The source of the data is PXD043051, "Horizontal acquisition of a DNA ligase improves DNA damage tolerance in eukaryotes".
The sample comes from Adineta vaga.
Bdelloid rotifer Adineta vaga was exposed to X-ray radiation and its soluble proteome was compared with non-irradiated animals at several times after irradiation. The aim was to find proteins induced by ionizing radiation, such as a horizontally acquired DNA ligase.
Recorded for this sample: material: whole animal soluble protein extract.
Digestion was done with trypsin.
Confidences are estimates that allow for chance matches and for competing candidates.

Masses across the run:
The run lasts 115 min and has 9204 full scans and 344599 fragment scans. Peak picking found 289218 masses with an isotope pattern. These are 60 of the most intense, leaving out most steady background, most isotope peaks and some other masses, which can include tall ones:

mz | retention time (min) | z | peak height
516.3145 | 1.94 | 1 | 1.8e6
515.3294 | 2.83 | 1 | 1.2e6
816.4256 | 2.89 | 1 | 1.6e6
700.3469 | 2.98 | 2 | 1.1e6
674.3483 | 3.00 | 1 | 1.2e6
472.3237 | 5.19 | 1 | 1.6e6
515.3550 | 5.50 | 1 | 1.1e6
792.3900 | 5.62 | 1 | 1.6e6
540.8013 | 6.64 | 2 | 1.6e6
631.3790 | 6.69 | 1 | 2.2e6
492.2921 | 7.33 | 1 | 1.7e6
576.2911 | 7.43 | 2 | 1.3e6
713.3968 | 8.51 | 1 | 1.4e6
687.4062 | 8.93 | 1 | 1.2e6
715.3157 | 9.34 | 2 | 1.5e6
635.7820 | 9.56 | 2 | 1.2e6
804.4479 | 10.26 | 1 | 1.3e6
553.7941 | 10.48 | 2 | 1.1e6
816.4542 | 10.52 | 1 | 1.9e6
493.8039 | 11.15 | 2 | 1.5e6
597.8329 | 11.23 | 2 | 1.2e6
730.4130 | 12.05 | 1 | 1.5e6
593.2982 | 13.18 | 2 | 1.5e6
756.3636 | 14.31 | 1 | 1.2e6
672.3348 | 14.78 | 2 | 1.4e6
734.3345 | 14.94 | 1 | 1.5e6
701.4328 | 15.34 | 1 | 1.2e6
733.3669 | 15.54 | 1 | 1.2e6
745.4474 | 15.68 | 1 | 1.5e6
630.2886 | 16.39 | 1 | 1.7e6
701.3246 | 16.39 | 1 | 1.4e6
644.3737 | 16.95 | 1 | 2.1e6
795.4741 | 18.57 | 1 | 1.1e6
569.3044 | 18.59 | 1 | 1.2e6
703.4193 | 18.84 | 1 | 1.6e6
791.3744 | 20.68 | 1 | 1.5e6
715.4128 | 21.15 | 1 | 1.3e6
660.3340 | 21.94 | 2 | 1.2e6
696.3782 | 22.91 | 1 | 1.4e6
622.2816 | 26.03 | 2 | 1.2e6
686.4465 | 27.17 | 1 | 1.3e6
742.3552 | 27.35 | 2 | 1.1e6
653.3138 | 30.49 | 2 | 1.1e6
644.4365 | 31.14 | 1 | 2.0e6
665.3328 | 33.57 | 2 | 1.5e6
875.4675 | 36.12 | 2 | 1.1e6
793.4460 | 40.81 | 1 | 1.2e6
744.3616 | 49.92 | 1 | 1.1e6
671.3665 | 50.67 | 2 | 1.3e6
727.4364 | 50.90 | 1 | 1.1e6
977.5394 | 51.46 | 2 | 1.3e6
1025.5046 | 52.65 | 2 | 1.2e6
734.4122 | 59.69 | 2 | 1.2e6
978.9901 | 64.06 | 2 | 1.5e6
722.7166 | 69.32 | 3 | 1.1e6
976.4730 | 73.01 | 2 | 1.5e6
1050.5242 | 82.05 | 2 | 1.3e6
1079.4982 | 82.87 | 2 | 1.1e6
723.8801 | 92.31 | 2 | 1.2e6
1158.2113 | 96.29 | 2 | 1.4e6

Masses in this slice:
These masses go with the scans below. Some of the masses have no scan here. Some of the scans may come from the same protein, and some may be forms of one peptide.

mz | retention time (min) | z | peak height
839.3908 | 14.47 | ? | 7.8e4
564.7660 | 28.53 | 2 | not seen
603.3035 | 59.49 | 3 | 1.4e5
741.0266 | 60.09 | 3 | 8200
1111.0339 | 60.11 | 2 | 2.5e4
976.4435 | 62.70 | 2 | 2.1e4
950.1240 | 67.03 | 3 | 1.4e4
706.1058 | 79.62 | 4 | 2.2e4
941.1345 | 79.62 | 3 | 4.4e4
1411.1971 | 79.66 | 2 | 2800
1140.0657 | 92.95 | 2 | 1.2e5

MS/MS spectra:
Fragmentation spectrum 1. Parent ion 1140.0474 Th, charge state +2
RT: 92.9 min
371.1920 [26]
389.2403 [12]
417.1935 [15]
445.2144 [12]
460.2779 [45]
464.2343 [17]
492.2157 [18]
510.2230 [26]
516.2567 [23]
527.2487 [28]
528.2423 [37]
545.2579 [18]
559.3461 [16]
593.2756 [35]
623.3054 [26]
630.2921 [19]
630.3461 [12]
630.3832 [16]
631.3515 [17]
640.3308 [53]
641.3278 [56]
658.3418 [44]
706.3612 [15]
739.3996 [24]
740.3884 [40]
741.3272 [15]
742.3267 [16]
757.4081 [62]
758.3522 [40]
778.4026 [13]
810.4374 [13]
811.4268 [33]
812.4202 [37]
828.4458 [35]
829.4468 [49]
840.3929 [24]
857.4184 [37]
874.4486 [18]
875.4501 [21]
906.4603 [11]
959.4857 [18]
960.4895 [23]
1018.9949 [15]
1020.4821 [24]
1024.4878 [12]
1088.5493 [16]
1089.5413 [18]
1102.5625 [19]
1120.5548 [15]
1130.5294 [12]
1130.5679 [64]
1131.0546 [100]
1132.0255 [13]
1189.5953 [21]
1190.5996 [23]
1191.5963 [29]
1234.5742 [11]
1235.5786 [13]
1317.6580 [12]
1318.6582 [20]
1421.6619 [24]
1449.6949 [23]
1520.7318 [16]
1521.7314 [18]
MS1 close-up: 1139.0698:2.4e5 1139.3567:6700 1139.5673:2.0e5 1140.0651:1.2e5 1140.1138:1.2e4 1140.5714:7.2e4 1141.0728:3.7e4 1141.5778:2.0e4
Top candidate: VMVDANQVWDVDQAIEWMK as its M+2 isotope
Confidence in the match: 0.85
Could also be: VMVDANQVWDVDQ(+0.98)AIEWMK as its M+1 isotope 0.10
From: Mitochondrial enolase superfamily member 1 (XAT740_LOCUS46027, A0A815ZPY9, Adineta ricciae)
Peak assignments (top candidate):
445.2144 b4
464.2343 y3
593.2756 y4
630.2921 b6
706.3612 y5
741.3272 b7-NH3
742.3267 b7-NH3 isotope
758.3522 b7
840.3929 b8-NH3
857.4184 b8
1020.4821 y8
1130.5294 p-NH3++
1234.5742 y10
1235.5786 y10 isotope

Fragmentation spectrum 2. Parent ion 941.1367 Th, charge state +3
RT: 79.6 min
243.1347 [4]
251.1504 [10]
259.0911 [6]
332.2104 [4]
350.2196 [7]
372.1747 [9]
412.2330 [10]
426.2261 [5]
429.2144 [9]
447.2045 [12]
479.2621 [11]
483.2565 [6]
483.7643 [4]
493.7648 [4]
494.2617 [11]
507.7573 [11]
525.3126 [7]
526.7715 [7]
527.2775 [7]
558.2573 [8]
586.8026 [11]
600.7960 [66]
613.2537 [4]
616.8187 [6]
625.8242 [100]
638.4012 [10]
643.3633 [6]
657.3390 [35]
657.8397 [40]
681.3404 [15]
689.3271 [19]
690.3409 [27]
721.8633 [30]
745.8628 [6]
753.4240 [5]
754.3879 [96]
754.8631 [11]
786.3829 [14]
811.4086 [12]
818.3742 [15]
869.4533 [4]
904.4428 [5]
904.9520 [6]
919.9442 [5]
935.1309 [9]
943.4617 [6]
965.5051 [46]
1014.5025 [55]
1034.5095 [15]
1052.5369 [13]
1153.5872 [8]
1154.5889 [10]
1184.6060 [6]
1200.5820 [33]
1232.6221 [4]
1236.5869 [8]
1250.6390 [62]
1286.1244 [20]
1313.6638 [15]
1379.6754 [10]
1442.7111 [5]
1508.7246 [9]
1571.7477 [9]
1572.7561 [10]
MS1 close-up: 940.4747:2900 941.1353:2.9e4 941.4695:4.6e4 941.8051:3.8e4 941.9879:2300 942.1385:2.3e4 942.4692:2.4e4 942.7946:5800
Top candidate: HLVEFQPYWIEEPTSPDDILGHAK
Confidence in the match: 0.99
From: Mitochondrial enolase superfamily member 1 (XAT740_LOCUS46027, A0A815ZPY9, Adineta ricciae)
Peak assignments:
243.1347 int. IE
251.1504 b2
259.0911 int. EE
332.2104 b3-H2O
350.2196 b3
372.1747 int. IEE
412.2330 y4
426.2261 b7++
429.2144 int. WIE
447.2045 int. PYW
479.2621 b4
483.2565 y9++
507.7573 b8++
525.3126 y5
526.7715 y10++
527.2775 y10++ isotope
558.2573 int. WIEE
600.7960 b9++
616.8187 y12-H2O++
625.8242 y12++
638.4012 y6
657.3390 b10++
657.8397 b10++ isotope
681.3404 y13-H2O++
689.3271 int. PYWIE
690.3409 y13++
721.8633 b11++
745.8628 y14-H2O++
753.4240 y7
754.3879 b6
754.8631 y14++
786.3829 b12++
811.4086 y15++
818.3742 int. PYWIEE
904.4428 y16++
904.9520 y16++ isotope
919.9442 b15-H2O++
935.1309 p-H2O+++
965.5051 y9
1014.5025 b8
1034.5095 y18++
1052.5369 y10
1153.5872 y11
1154.5889 y11 isotope
1200.5820 b9
1232.6221 y12-H2O
1236.5869 y21++
1250.6390 y12
1286.1244 y22++
1313.6638 b10
1379.6754 y13
1442.7111 b11
1508.7246 y14
1571.7477 b12
1572.7561 b12 isotope

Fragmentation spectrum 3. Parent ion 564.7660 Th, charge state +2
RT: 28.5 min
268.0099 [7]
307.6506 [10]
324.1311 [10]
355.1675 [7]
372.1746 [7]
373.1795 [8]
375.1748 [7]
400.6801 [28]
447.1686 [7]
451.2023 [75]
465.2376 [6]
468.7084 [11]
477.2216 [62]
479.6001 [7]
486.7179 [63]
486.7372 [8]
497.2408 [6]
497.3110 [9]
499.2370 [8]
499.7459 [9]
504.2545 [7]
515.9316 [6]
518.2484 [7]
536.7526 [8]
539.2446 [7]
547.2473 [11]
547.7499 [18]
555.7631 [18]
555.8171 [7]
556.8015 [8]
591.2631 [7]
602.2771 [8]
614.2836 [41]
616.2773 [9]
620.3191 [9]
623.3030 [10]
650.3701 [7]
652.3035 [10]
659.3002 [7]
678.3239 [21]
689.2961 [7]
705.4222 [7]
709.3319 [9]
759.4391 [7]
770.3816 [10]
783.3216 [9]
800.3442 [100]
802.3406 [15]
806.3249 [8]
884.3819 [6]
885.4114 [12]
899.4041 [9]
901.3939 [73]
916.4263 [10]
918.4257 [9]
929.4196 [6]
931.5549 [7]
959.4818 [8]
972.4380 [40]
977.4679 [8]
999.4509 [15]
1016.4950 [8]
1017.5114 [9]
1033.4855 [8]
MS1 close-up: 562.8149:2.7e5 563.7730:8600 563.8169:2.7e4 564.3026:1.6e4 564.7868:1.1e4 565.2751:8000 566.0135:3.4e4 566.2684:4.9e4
Top candidate: GVATGEHGMNR
Confidence in the match: 0.99
From: Mitochondrial enolase superfamily member 1 (XAT740_LOCUS46027, A0A815ZPY9, Adineta ricciae)
Peak assignments:
307.6506 y5++
324.1311 int. GEH
355.1675 b8++
400.6801 y7++
451.2023 y8++
468.7084 b10-H2O++
477.2216 y4
486.7179 y9++
497.2408 b6-H2O
555.7631 p-H2O++
614.2836 y5
652.3035 b7
709.3319 b8
783.3216 y7-NH3
800.3442 y7
884.3819 y8-NH3
901.3939 y8
972.4380 y9

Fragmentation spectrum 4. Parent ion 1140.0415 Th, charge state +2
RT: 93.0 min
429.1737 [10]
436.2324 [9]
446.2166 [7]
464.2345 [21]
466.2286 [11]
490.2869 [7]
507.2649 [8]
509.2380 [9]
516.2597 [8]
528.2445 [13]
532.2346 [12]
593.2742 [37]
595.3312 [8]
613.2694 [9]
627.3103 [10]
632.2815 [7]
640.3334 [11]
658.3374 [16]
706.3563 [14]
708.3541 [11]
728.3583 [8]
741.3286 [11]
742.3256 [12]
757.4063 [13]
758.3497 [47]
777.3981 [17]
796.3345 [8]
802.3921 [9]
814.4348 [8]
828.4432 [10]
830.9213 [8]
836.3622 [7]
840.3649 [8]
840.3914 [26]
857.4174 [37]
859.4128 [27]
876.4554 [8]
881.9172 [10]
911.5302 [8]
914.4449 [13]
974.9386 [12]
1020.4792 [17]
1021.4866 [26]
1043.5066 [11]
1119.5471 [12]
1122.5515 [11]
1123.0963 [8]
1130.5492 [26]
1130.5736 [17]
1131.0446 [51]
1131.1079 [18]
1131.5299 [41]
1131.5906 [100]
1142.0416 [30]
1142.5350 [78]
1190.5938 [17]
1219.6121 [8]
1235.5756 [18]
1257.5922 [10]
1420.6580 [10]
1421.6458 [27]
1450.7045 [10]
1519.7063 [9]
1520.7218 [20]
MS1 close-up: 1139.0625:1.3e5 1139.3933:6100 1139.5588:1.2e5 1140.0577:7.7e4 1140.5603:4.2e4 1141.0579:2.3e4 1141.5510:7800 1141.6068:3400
Top candidate: VMVDANQVWDVDQAIEWMK as its M+2 isotope
Confidence in the match: 0.99
From: Mitochondrial enolase superfamily member 1 (XAT740_LOCUS46027, A0A815ZPY9, Adineta ricciae)
Peak assignments:
429.1737 int. DANQ
464.2345 y3
593.2742 y4
613.2694 b6-NH3
706.3563 y5
741.3286 b7-NH3
742.3256 b7-NH3 isotope
758.3497 b7
777.3981 y6
840.3914 b8-NH3
857.4174 b8
1020.4792 y8
1021.4866 y8 isotope
1043.5066 b9
1119.5471 y9
1257.5922 b11
1420.6580 y11
1519.7063 y12
1520.7218 y12 isotope

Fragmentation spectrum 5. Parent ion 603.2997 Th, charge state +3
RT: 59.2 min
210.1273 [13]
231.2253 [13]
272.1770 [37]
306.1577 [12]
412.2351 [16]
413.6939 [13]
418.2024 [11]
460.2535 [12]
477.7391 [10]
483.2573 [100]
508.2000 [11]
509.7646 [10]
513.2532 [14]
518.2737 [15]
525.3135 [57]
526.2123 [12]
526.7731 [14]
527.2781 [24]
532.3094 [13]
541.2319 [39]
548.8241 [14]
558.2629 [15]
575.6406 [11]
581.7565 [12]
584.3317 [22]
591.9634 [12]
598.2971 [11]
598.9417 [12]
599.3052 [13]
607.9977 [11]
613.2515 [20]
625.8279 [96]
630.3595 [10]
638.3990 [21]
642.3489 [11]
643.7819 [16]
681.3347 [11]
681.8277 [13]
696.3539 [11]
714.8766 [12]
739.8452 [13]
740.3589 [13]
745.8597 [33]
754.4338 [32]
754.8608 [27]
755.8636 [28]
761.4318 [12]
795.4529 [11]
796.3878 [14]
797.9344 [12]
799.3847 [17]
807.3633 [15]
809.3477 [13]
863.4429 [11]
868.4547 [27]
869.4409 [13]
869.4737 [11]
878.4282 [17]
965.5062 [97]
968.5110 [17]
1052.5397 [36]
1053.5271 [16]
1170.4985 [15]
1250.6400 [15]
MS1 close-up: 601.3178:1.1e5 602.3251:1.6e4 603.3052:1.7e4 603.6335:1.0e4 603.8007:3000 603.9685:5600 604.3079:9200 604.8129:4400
Relative to scan 2, this peptide measures about 1013.51 Da lighter. Shared peaks include scan 2's y6, y9, y9++, y10, y10++, y12, y12++ and y14++.
Top candidate: WIEEPTSPDDILGHAK
Confidence in the match: 0.99
From: Mitochondrial enolase superfamily member 1 (XAT740_LOCUS46027, A0A815ZPY9, Adineta ricciae)
Peak assignments:
272.1770 a2
412.2351 y4
483.2573 y9++
525.3135 y5
526.7731 y10++
558.2629 b4
613.2515 int. PTSPDD
625.8279 y12++
638.3990 y6
681.3347 y13-H2O++
681.8277 y13-NH3++
745.8597 y14-H2O++
754.8608 y14++
868.4547 y8
965.5062 y9
1052.5397 y10
1170.4985 b10
1250.6400 y12

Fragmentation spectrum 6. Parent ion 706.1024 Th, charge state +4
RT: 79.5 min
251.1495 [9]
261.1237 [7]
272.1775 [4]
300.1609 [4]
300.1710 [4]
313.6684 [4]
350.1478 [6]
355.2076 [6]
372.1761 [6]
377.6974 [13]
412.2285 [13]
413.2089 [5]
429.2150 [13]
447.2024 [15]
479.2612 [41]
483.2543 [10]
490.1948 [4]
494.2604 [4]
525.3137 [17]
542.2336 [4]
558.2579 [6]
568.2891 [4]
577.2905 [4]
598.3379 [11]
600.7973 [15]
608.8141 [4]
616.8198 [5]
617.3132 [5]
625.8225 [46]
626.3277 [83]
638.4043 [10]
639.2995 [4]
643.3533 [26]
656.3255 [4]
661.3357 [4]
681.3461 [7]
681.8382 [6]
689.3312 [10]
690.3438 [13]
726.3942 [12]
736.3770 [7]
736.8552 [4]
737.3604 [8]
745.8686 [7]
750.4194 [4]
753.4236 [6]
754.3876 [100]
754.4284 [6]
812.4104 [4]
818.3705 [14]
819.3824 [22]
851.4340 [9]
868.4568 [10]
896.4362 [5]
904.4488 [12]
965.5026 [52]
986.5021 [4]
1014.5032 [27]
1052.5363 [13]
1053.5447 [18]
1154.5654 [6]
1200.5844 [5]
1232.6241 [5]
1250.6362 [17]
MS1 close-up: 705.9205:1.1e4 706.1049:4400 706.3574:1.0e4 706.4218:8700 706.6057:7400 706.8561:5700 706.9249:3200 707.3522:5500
The same neutral mass as scan 2, in a different charge state and at about the same time. Shared peaks include that scan's y7, y9, y9++, y10, y12, y12++, y13++ and y16++.
Top candidate: HLVEFQPYWIEEPTSPDDILGHAK
Confidence in the match: 0.99
From: Mitochondrial enolase superfamily member 1 (XAT740_LOCUS46027, A0A815ZPY9, Adineta ricciae)
Peak assignments:
251.1495 b2
261.1237 int. PY
272.1775 int. WI-CO
300.1710 int. WI
313.6684 b5++
350.1478 int. YW
355.2076 y3
372.1761 int. IEE
377.6974 b6++
412.2285 y4
429.2150 int. WIE
447.2024 int. PYW
479.2612 b4
483.2543 y9++
525.3137 y5
558.2579 int. WIEE
568.2891 y11-H2O++
577.2905 y11++
598.3379 a5
600.7973 b9++
616.8198 y12-H2O++
617.3132 y12-NH3++
625.8225 y12++
626.3277 b5
638.4043 y6
689.3312 int. PYWIE
690.3438 y13++
726.3942 a6
736.3770 b6-H2O
737.3604 b6-NH3
753.4236 y7
754.3876 b6
818.3705 int. PYWIEE
851.4340 b7
868.4568 y8
904.4488 y16++
965.5026 y9
986.5021 a8
1014.5032 b8
1052.5363 y10
1200.5844 b9
1232.6241 y12-H2O
1250.6362 y12

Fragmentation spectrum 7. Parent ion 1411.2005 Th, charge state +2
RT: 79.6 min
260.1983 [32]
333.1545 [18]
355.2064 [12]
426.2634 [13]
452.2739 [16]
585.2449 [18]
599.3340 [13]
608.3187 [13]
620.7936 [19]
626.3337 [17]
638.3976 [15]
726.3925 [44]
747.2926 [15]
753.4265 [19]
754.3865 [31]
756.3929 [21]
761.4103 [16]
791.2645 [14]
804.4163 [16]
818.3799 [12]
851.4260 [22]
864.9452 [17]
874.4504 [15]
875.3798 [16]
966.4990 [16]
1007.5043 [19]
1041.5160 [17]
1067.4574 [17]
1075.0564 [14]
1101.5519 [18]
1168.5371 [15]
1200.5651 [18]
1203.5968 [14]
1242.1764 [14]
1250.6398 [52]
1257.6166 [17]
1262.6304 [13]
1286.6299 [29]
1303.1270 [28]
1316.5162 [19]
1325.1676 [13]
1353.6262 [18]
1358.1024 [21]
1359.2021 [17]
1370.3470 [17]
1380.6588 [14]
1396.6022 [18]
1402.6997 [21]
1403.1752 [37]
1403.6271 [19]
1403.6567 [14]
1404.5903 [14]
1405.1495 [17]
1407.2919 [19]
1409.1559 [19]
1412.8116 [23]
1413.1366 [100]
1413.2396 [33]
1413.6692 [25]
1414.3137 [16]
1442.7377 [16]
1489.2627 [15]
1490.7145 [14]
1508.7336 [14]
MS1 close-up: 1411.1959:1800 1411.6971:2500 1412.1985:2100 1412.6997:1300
The same neutral mass as scan 2, at another charge and at about the same time. Shared peaks include that scan's b6, b9, b11, y6, y7, y12 and y14.
Top candidate: HLVEFQPYWIEEPTSPDDILGHAK
Confidence in the match: 0.90
From: Mitochondrial enolase superfamily member 1 (XAT740_LOCUS46027, A0A815ZPY9, Adineta ricciae)
Peak assignments:
355.2064 y3
608.3187 b5-H2O
626.3337 b5
638.3976 y6
726.3925 a6
753.4265 y7
754.3865 b6
851.4260 b7
1200.5651 b9
1250.6398 y12
1402.6997 p-NH3++
1442.7377 b11
1490.7145 y14-H2O
1508.7336 y14

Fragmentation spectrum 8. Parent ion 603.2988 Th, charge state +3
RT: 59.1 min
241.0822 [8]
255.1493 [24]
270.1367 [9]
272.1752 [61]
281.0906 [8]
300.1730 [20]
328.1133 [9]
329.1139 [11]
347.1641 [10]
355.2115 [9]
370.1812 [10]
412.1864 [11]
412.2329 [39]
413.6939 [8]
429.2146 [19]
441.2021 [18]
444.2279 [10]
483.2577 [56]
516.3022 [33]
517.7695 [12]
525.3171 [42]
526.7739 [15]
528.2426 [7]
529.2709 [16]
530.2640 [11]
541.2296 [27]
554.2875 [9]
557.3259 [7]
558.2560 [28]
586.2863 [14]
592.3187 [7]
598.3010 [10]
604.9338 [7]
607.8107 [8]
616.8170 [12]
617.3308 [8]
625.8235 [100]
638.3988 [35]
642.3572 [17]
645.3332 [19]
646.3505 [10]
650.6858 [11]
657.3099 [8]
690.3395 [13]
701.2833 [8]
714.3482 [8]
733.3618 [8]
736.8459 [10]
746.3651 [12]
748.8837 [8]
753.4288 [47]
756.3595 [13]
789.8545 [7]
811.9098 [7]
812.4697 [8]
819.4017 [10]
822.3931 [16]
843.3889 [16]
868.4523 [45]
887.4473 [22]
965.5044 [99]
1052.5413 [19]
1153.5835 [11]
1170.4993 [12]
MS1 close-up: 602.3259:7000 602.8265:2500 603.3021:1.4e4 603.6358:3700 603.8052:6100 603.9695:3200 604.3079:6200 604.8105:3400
The same precursor as scan 5 and at about the same time. The peaks in common include that scan's y5, y6, y8, y9, y9++, y10, y10++ and y12++.
Top candidate: WIEEPTSPDDILGHAK
Confidence in the match: 0.99
From: Mitochondrial enolase superfamily member 1 (XAT740_LOCUS46027, A0A815ZPY9, Adineta ricciae)
Peak assignments:
272.1752 a2
300.1730 b2
328.1133 int. PDD
355.2115 y3
412.2329 y4
429.2146 b3
441.2021 int. PDDI
483.2577 y9++
517.7695 y10-H2O++
525.3171 y5
526.7739 y10++
530.2640 a4
554.2875 int. PDDIL
558.2560 b4
616.8170 y12-H2O++
625.8235 y12++
638.3988 y6
690.3395 y13++
746.3651 y14-NH3++
753.4288 y7
756.3595 b6
822.3931 b15-H2O++
843.3889 b7
868.4523 y8
965.5044 y9
1052.5413 y10
1153.5835 y11
1170.4993 b10

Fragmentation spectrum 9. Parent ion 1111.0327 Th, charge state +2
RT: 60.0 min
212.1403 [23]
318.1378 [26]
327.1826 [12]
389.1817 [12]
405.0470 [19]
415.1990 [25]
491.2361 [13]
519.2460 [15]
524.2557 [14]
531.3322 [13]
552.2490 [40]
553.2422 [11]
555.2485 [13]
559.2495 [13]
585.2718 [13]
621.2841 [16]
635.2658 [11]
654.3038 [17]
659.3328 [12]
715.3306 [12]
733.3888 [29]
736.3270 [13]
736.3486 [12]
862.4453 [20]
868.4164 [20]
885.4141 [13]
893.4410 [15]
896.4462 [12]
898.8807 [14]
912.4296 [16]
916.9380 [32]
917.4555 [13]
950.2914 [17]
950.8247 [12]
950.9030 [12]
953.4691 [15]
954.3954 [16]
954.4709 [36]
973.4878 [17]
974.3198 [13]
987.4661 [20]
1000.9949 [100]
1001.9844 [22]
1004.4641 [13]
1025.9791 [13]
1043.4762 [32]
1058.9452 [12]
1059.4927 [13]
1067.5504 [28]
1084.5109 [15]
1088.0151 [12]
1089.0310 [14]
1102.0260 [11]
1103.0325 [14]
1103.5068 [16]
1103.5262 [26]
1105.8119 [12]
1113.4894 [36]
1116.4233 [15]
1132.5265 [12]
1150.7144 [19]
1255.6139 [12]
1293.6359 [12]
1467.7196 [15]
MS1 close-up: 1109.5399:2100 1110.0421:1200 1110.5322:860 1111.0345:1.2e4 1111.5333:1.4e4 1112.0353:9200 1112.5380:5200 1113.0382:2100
Top candidate: GYPAYTTSAGWLGYSDDKIR
Confidence in the match: 0.90
From: Mitochondrial enolase superfamily member 1 (XAT740_LOCUS46027, A0A815ZPY9, Adineta ricciae)
Peak assignments:
389.1817 b4
531.3322 y4
552.2490 b5
621.2841 int. PAYTTS
733.3888 y6
736.3270 b7-H2O
896.4462 y7
916.9380 y16++
953.4691 y8
1000.9949 y18++
1102.0260 p-H2O++
1467.7196 y13

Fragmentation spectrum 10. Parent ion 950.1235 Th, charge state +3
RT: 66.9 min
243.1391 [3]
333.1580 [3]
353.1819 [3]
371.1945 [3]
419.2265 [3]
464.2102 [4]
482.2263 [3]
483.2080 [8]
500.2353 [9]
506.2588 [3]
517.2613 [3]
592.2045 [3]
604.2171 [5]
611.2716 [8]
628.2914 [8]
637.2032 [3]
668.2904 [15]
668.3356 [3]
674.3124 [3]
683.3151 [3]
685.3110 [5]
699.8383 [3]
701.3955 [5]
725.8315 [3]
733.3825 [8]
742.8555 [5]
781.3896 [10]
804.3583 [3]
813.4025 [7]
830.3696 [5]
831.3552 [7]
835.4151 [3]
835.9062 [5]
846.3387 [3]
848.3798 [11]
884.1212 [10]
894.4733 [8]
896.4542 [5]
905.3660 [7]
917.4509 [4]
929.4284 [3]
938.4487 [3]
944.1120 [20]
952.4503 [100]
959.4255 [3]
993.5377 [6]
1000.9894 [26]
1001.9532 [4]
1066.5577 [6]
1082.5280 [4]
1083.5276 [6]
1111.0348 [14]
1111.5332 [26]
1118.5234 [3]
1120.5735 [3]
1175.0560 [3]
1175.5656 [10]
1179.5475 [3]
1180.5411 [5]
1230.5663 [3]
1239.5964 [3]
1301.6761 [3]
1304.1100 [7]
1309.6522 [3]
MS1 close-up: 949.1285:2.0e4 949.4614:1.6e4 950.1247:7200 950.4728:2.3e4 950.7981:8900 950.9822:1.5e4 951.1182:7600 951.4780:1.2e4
Relative to scan 9, the neutral mass is about 627.30 Da heavier. The peaks in common include scan 9's y6, y7 and y18++. Moved by the same mass: scan 9's b5 to 1179.5475 (b10 here).
Top candidate: QLEEQGYPAYTTSAGWLGYSDDKIR
Confidence in the match: 0.99
From: Mitochondrial enolase superfamily member 1 (XAT740_LOCUS46027, A0A815ZPY9, Adineta ricciae)
Peak assignments:
353.1819 b3-H2O
371.1945 b3
482.2263 b4-H2O
483.2080 b4-NH3
500.2353 b4
611.2716 b5-NH3
628.2914 b5
668.2904 b6-NH3
685.3110 b6
733.3825 y6
830.3696 b7-H2O
831.3552 b7-NH3
835.4151 y15++
848.3798 b7
896.4542 y7
944.1120 p-H2O+++
952.4503 y17++
1000.9894 y18++
1066.5577 y9
1082.5280 y19++
1111.0348 y20++
1111.5332 y20++ isotope
1175.0560 y21++
1179.5475 b10
1230.5663 y22-H2O++
1239.5964 y22++
1304.1100 y23++
1309.6522 y11

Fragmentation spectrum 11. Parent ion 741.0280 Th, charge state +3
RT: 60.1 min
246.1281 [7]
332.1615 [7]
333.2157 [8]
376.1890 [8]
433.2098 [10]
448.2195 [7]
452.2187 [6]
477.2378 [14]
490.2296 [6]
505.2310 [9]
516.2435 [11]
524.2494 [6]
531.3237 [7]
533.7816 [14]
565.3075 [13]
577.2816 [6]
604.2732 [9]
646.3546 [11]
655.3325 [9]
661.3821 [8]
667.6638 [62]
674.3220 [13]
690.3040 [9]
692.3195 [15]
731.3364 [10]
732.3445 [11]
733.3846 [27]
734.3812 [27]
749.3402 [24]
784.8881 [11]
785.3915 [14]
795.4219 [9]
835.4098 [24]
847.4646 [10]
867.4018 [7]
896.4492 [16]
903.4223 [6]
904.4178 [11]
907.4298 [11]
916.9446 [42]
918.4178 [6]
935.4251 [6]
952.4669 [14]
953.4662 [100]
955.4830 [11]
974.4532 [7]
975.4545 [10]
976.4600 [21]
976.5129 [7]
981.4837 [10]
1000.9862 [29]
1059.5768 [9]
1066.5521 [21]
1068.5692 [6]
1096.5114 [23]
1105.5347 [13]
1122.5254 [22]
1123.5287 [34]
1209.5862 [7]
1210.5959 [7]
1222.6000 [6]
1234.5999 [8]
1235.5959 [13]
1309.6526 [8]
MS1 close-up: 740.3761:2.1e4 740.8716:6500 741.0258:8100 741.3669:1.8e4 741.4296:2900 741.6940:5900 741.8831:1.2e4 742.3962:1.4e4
The same neutral mass as scan 9, in a different charge state and at about the same time. The peaks in common include that scan's y4, y6, y7, y8, y16++ and y18++.
Top candidate: GYPAYTTSAGWLGYSDDKIR
Confidence in the match: 0.99
From: Mitochondrial enolase superfamily member 1 (XAT740_LOCUS46027, A0A815ZPY9, Adineta ricciae)
Peak assignments:
332.1615 int. YPA
433.2098 int. PAYT
477.2378 y8++
531.3237 y4
533.7816 y9++
646.3546 y5
655.3325 y11++
667.6638 y18+++
733.3846 y6
784.8881 y14++
785.3915 y14++ isotope
835.4098 y15++
896.4492 y7
916.9446 y16++
952.4669 y17++
953.4662 y8
1000.9862 y18++
1066.5521 y9
1235.5959 y10-NH3
1309.6526 y11

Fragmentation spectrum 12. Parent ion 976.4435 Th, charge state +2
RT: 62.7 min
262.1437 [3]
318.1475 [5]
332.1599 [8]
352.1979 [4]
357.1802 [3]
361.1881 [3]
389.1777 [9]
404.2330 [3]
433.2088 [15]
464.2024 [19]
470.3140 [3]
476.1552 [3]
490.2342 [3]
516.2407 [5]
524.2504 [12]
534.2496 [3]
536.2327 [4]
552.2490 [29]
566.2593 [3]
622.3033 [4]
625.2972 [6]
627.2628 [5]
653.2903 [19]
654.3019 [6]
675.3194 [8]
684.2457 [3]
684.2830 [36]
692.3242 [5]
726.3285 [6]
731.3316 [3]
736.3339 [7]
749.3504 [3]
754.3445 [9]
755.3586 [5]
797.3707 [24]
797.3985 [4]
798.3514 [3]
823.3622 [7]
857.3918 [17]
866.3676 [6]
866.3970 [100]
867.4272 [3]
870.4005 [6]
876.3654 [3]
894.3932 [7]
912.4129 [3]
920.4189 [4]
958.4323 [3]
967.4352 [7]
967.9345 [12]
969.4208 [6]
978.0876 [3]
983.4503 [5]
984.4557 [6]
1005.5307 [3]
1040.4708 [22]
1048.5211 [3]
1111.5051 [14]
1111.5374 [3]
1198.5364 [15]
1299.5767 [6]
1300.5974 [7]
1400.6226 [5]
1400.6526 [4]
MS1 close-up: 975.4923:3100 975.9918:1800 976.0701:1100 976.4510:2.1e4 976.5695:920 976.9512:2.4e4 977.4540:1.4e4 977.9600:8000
Against scan 9, this peptide measures about 269.18 Da lighter. Shared peaks include that scan's b4 and b5. Shifted by that mass, divided by the ion's charge: scan 9's y6 to 464.2024 (y4 here), y7 to 627.2628 (y5 here), y8 to 684.2830 (y6 here), y13 to 1198.5364 (y11 here), y18++ to 866.3970 (y16++ here).
Top candidate: GYPAYTTSAGWLGYSDDK
Confidence in the match: 0.99
From: Mitochondrial enolase superfamily member 1 (XAT740_LOCUS46027, A0A815ZPY9, Adineta ricciae)
Peak assignments:
262.1437 y2
318.1475 b3
332.1599 int. YPA
361.1881 a4
389.1777 b4
433.2088 int. PAYT
464.2024 y4
524.2504 a5
552.2490 b5
625.2972 a6
627.2628 y5
653.2903 b6
684.2830 y6
736.3339 b7-H2O
754.3445 b7
797.3707 y7
823.3622 b8-H2O
857.3918 y16-H2O++
866.3970 y16++
894.3932 b9-H2O
912.4129 b9
967.4352 p-H2O++
967.9345 p-NH3++
969.4208 b10
983.4503 y8
984.4557 y8 isotope
1040.4708 y9
1111.5051 y10
1198.5364 y11
1299.5767 y12
1400.6226 y13

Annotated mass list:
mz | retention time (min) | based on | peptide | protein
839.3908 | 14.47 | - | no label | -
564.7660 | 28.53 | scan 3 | GVATGEHGMNR | Mitochondrial enolase superfamily member 1 (A0A815ZPY9)
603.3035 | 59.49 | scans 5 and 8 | WIEEPTSPDDILGHAK | Mitochondrial enolase superfamily member 1 (A0A815ZPY9)
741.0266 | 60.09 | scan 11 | GYPAYTTSAGWLGYSDDKIR | Mitochondrial enolase superfamily member 1 (A0A815ZPY9)
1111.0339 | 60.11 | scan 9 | GYPAYTTSAGWLGYSDDKIR | Mitochondrial enolase superfamily member 1 (A0A815ZPY9)
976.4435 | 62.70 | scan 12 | GYPAYTTSAGWLGYSDDK | Mitochondrial enolase superfamily member 1 (A0A815ZPY9)
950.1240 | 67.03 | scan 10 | QLEEQGYPAYTTSAGWLGYSDDKIR | Mitochondrial enolase superfamily member 1 (A0A815ZPY9)
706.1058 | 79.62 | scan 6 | HLVEFQPYWIEEPTSPDDILGHAK | Mitochondrial enolase superfamily member 1 (A0A815ZPY9)
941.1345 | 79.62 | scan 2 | HLVEFQPYWIEEPTSPDDILGHAK | Mitochondrial enolase superfamily member 1 (A0A815ZPY9)
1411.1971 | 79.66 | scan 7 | HLVEFQPYWIEEPTSPDDILGHAK | Mitochondrial enolase superfamily member 1 (A0A815ZPY9)
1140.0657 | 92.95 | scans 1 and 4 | VMVDANQVWDVDQAIEWMK as its M+2 isotope | Mitochondrial enolase superfamily member 1 (A0A815ZPY9)

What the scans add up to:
- Scans 1, 2, 3, 4, 5, 6, 7, 8, 9, 10, 11 and 12: 7 peptides of Mitochondrial enolase superfamily member 1 (XAT740_LOCUS46027, A0A815ZPY9, Adineta ricciae). These scans cover residues 184-208, 250-292 and 303-313 of its 441 residues.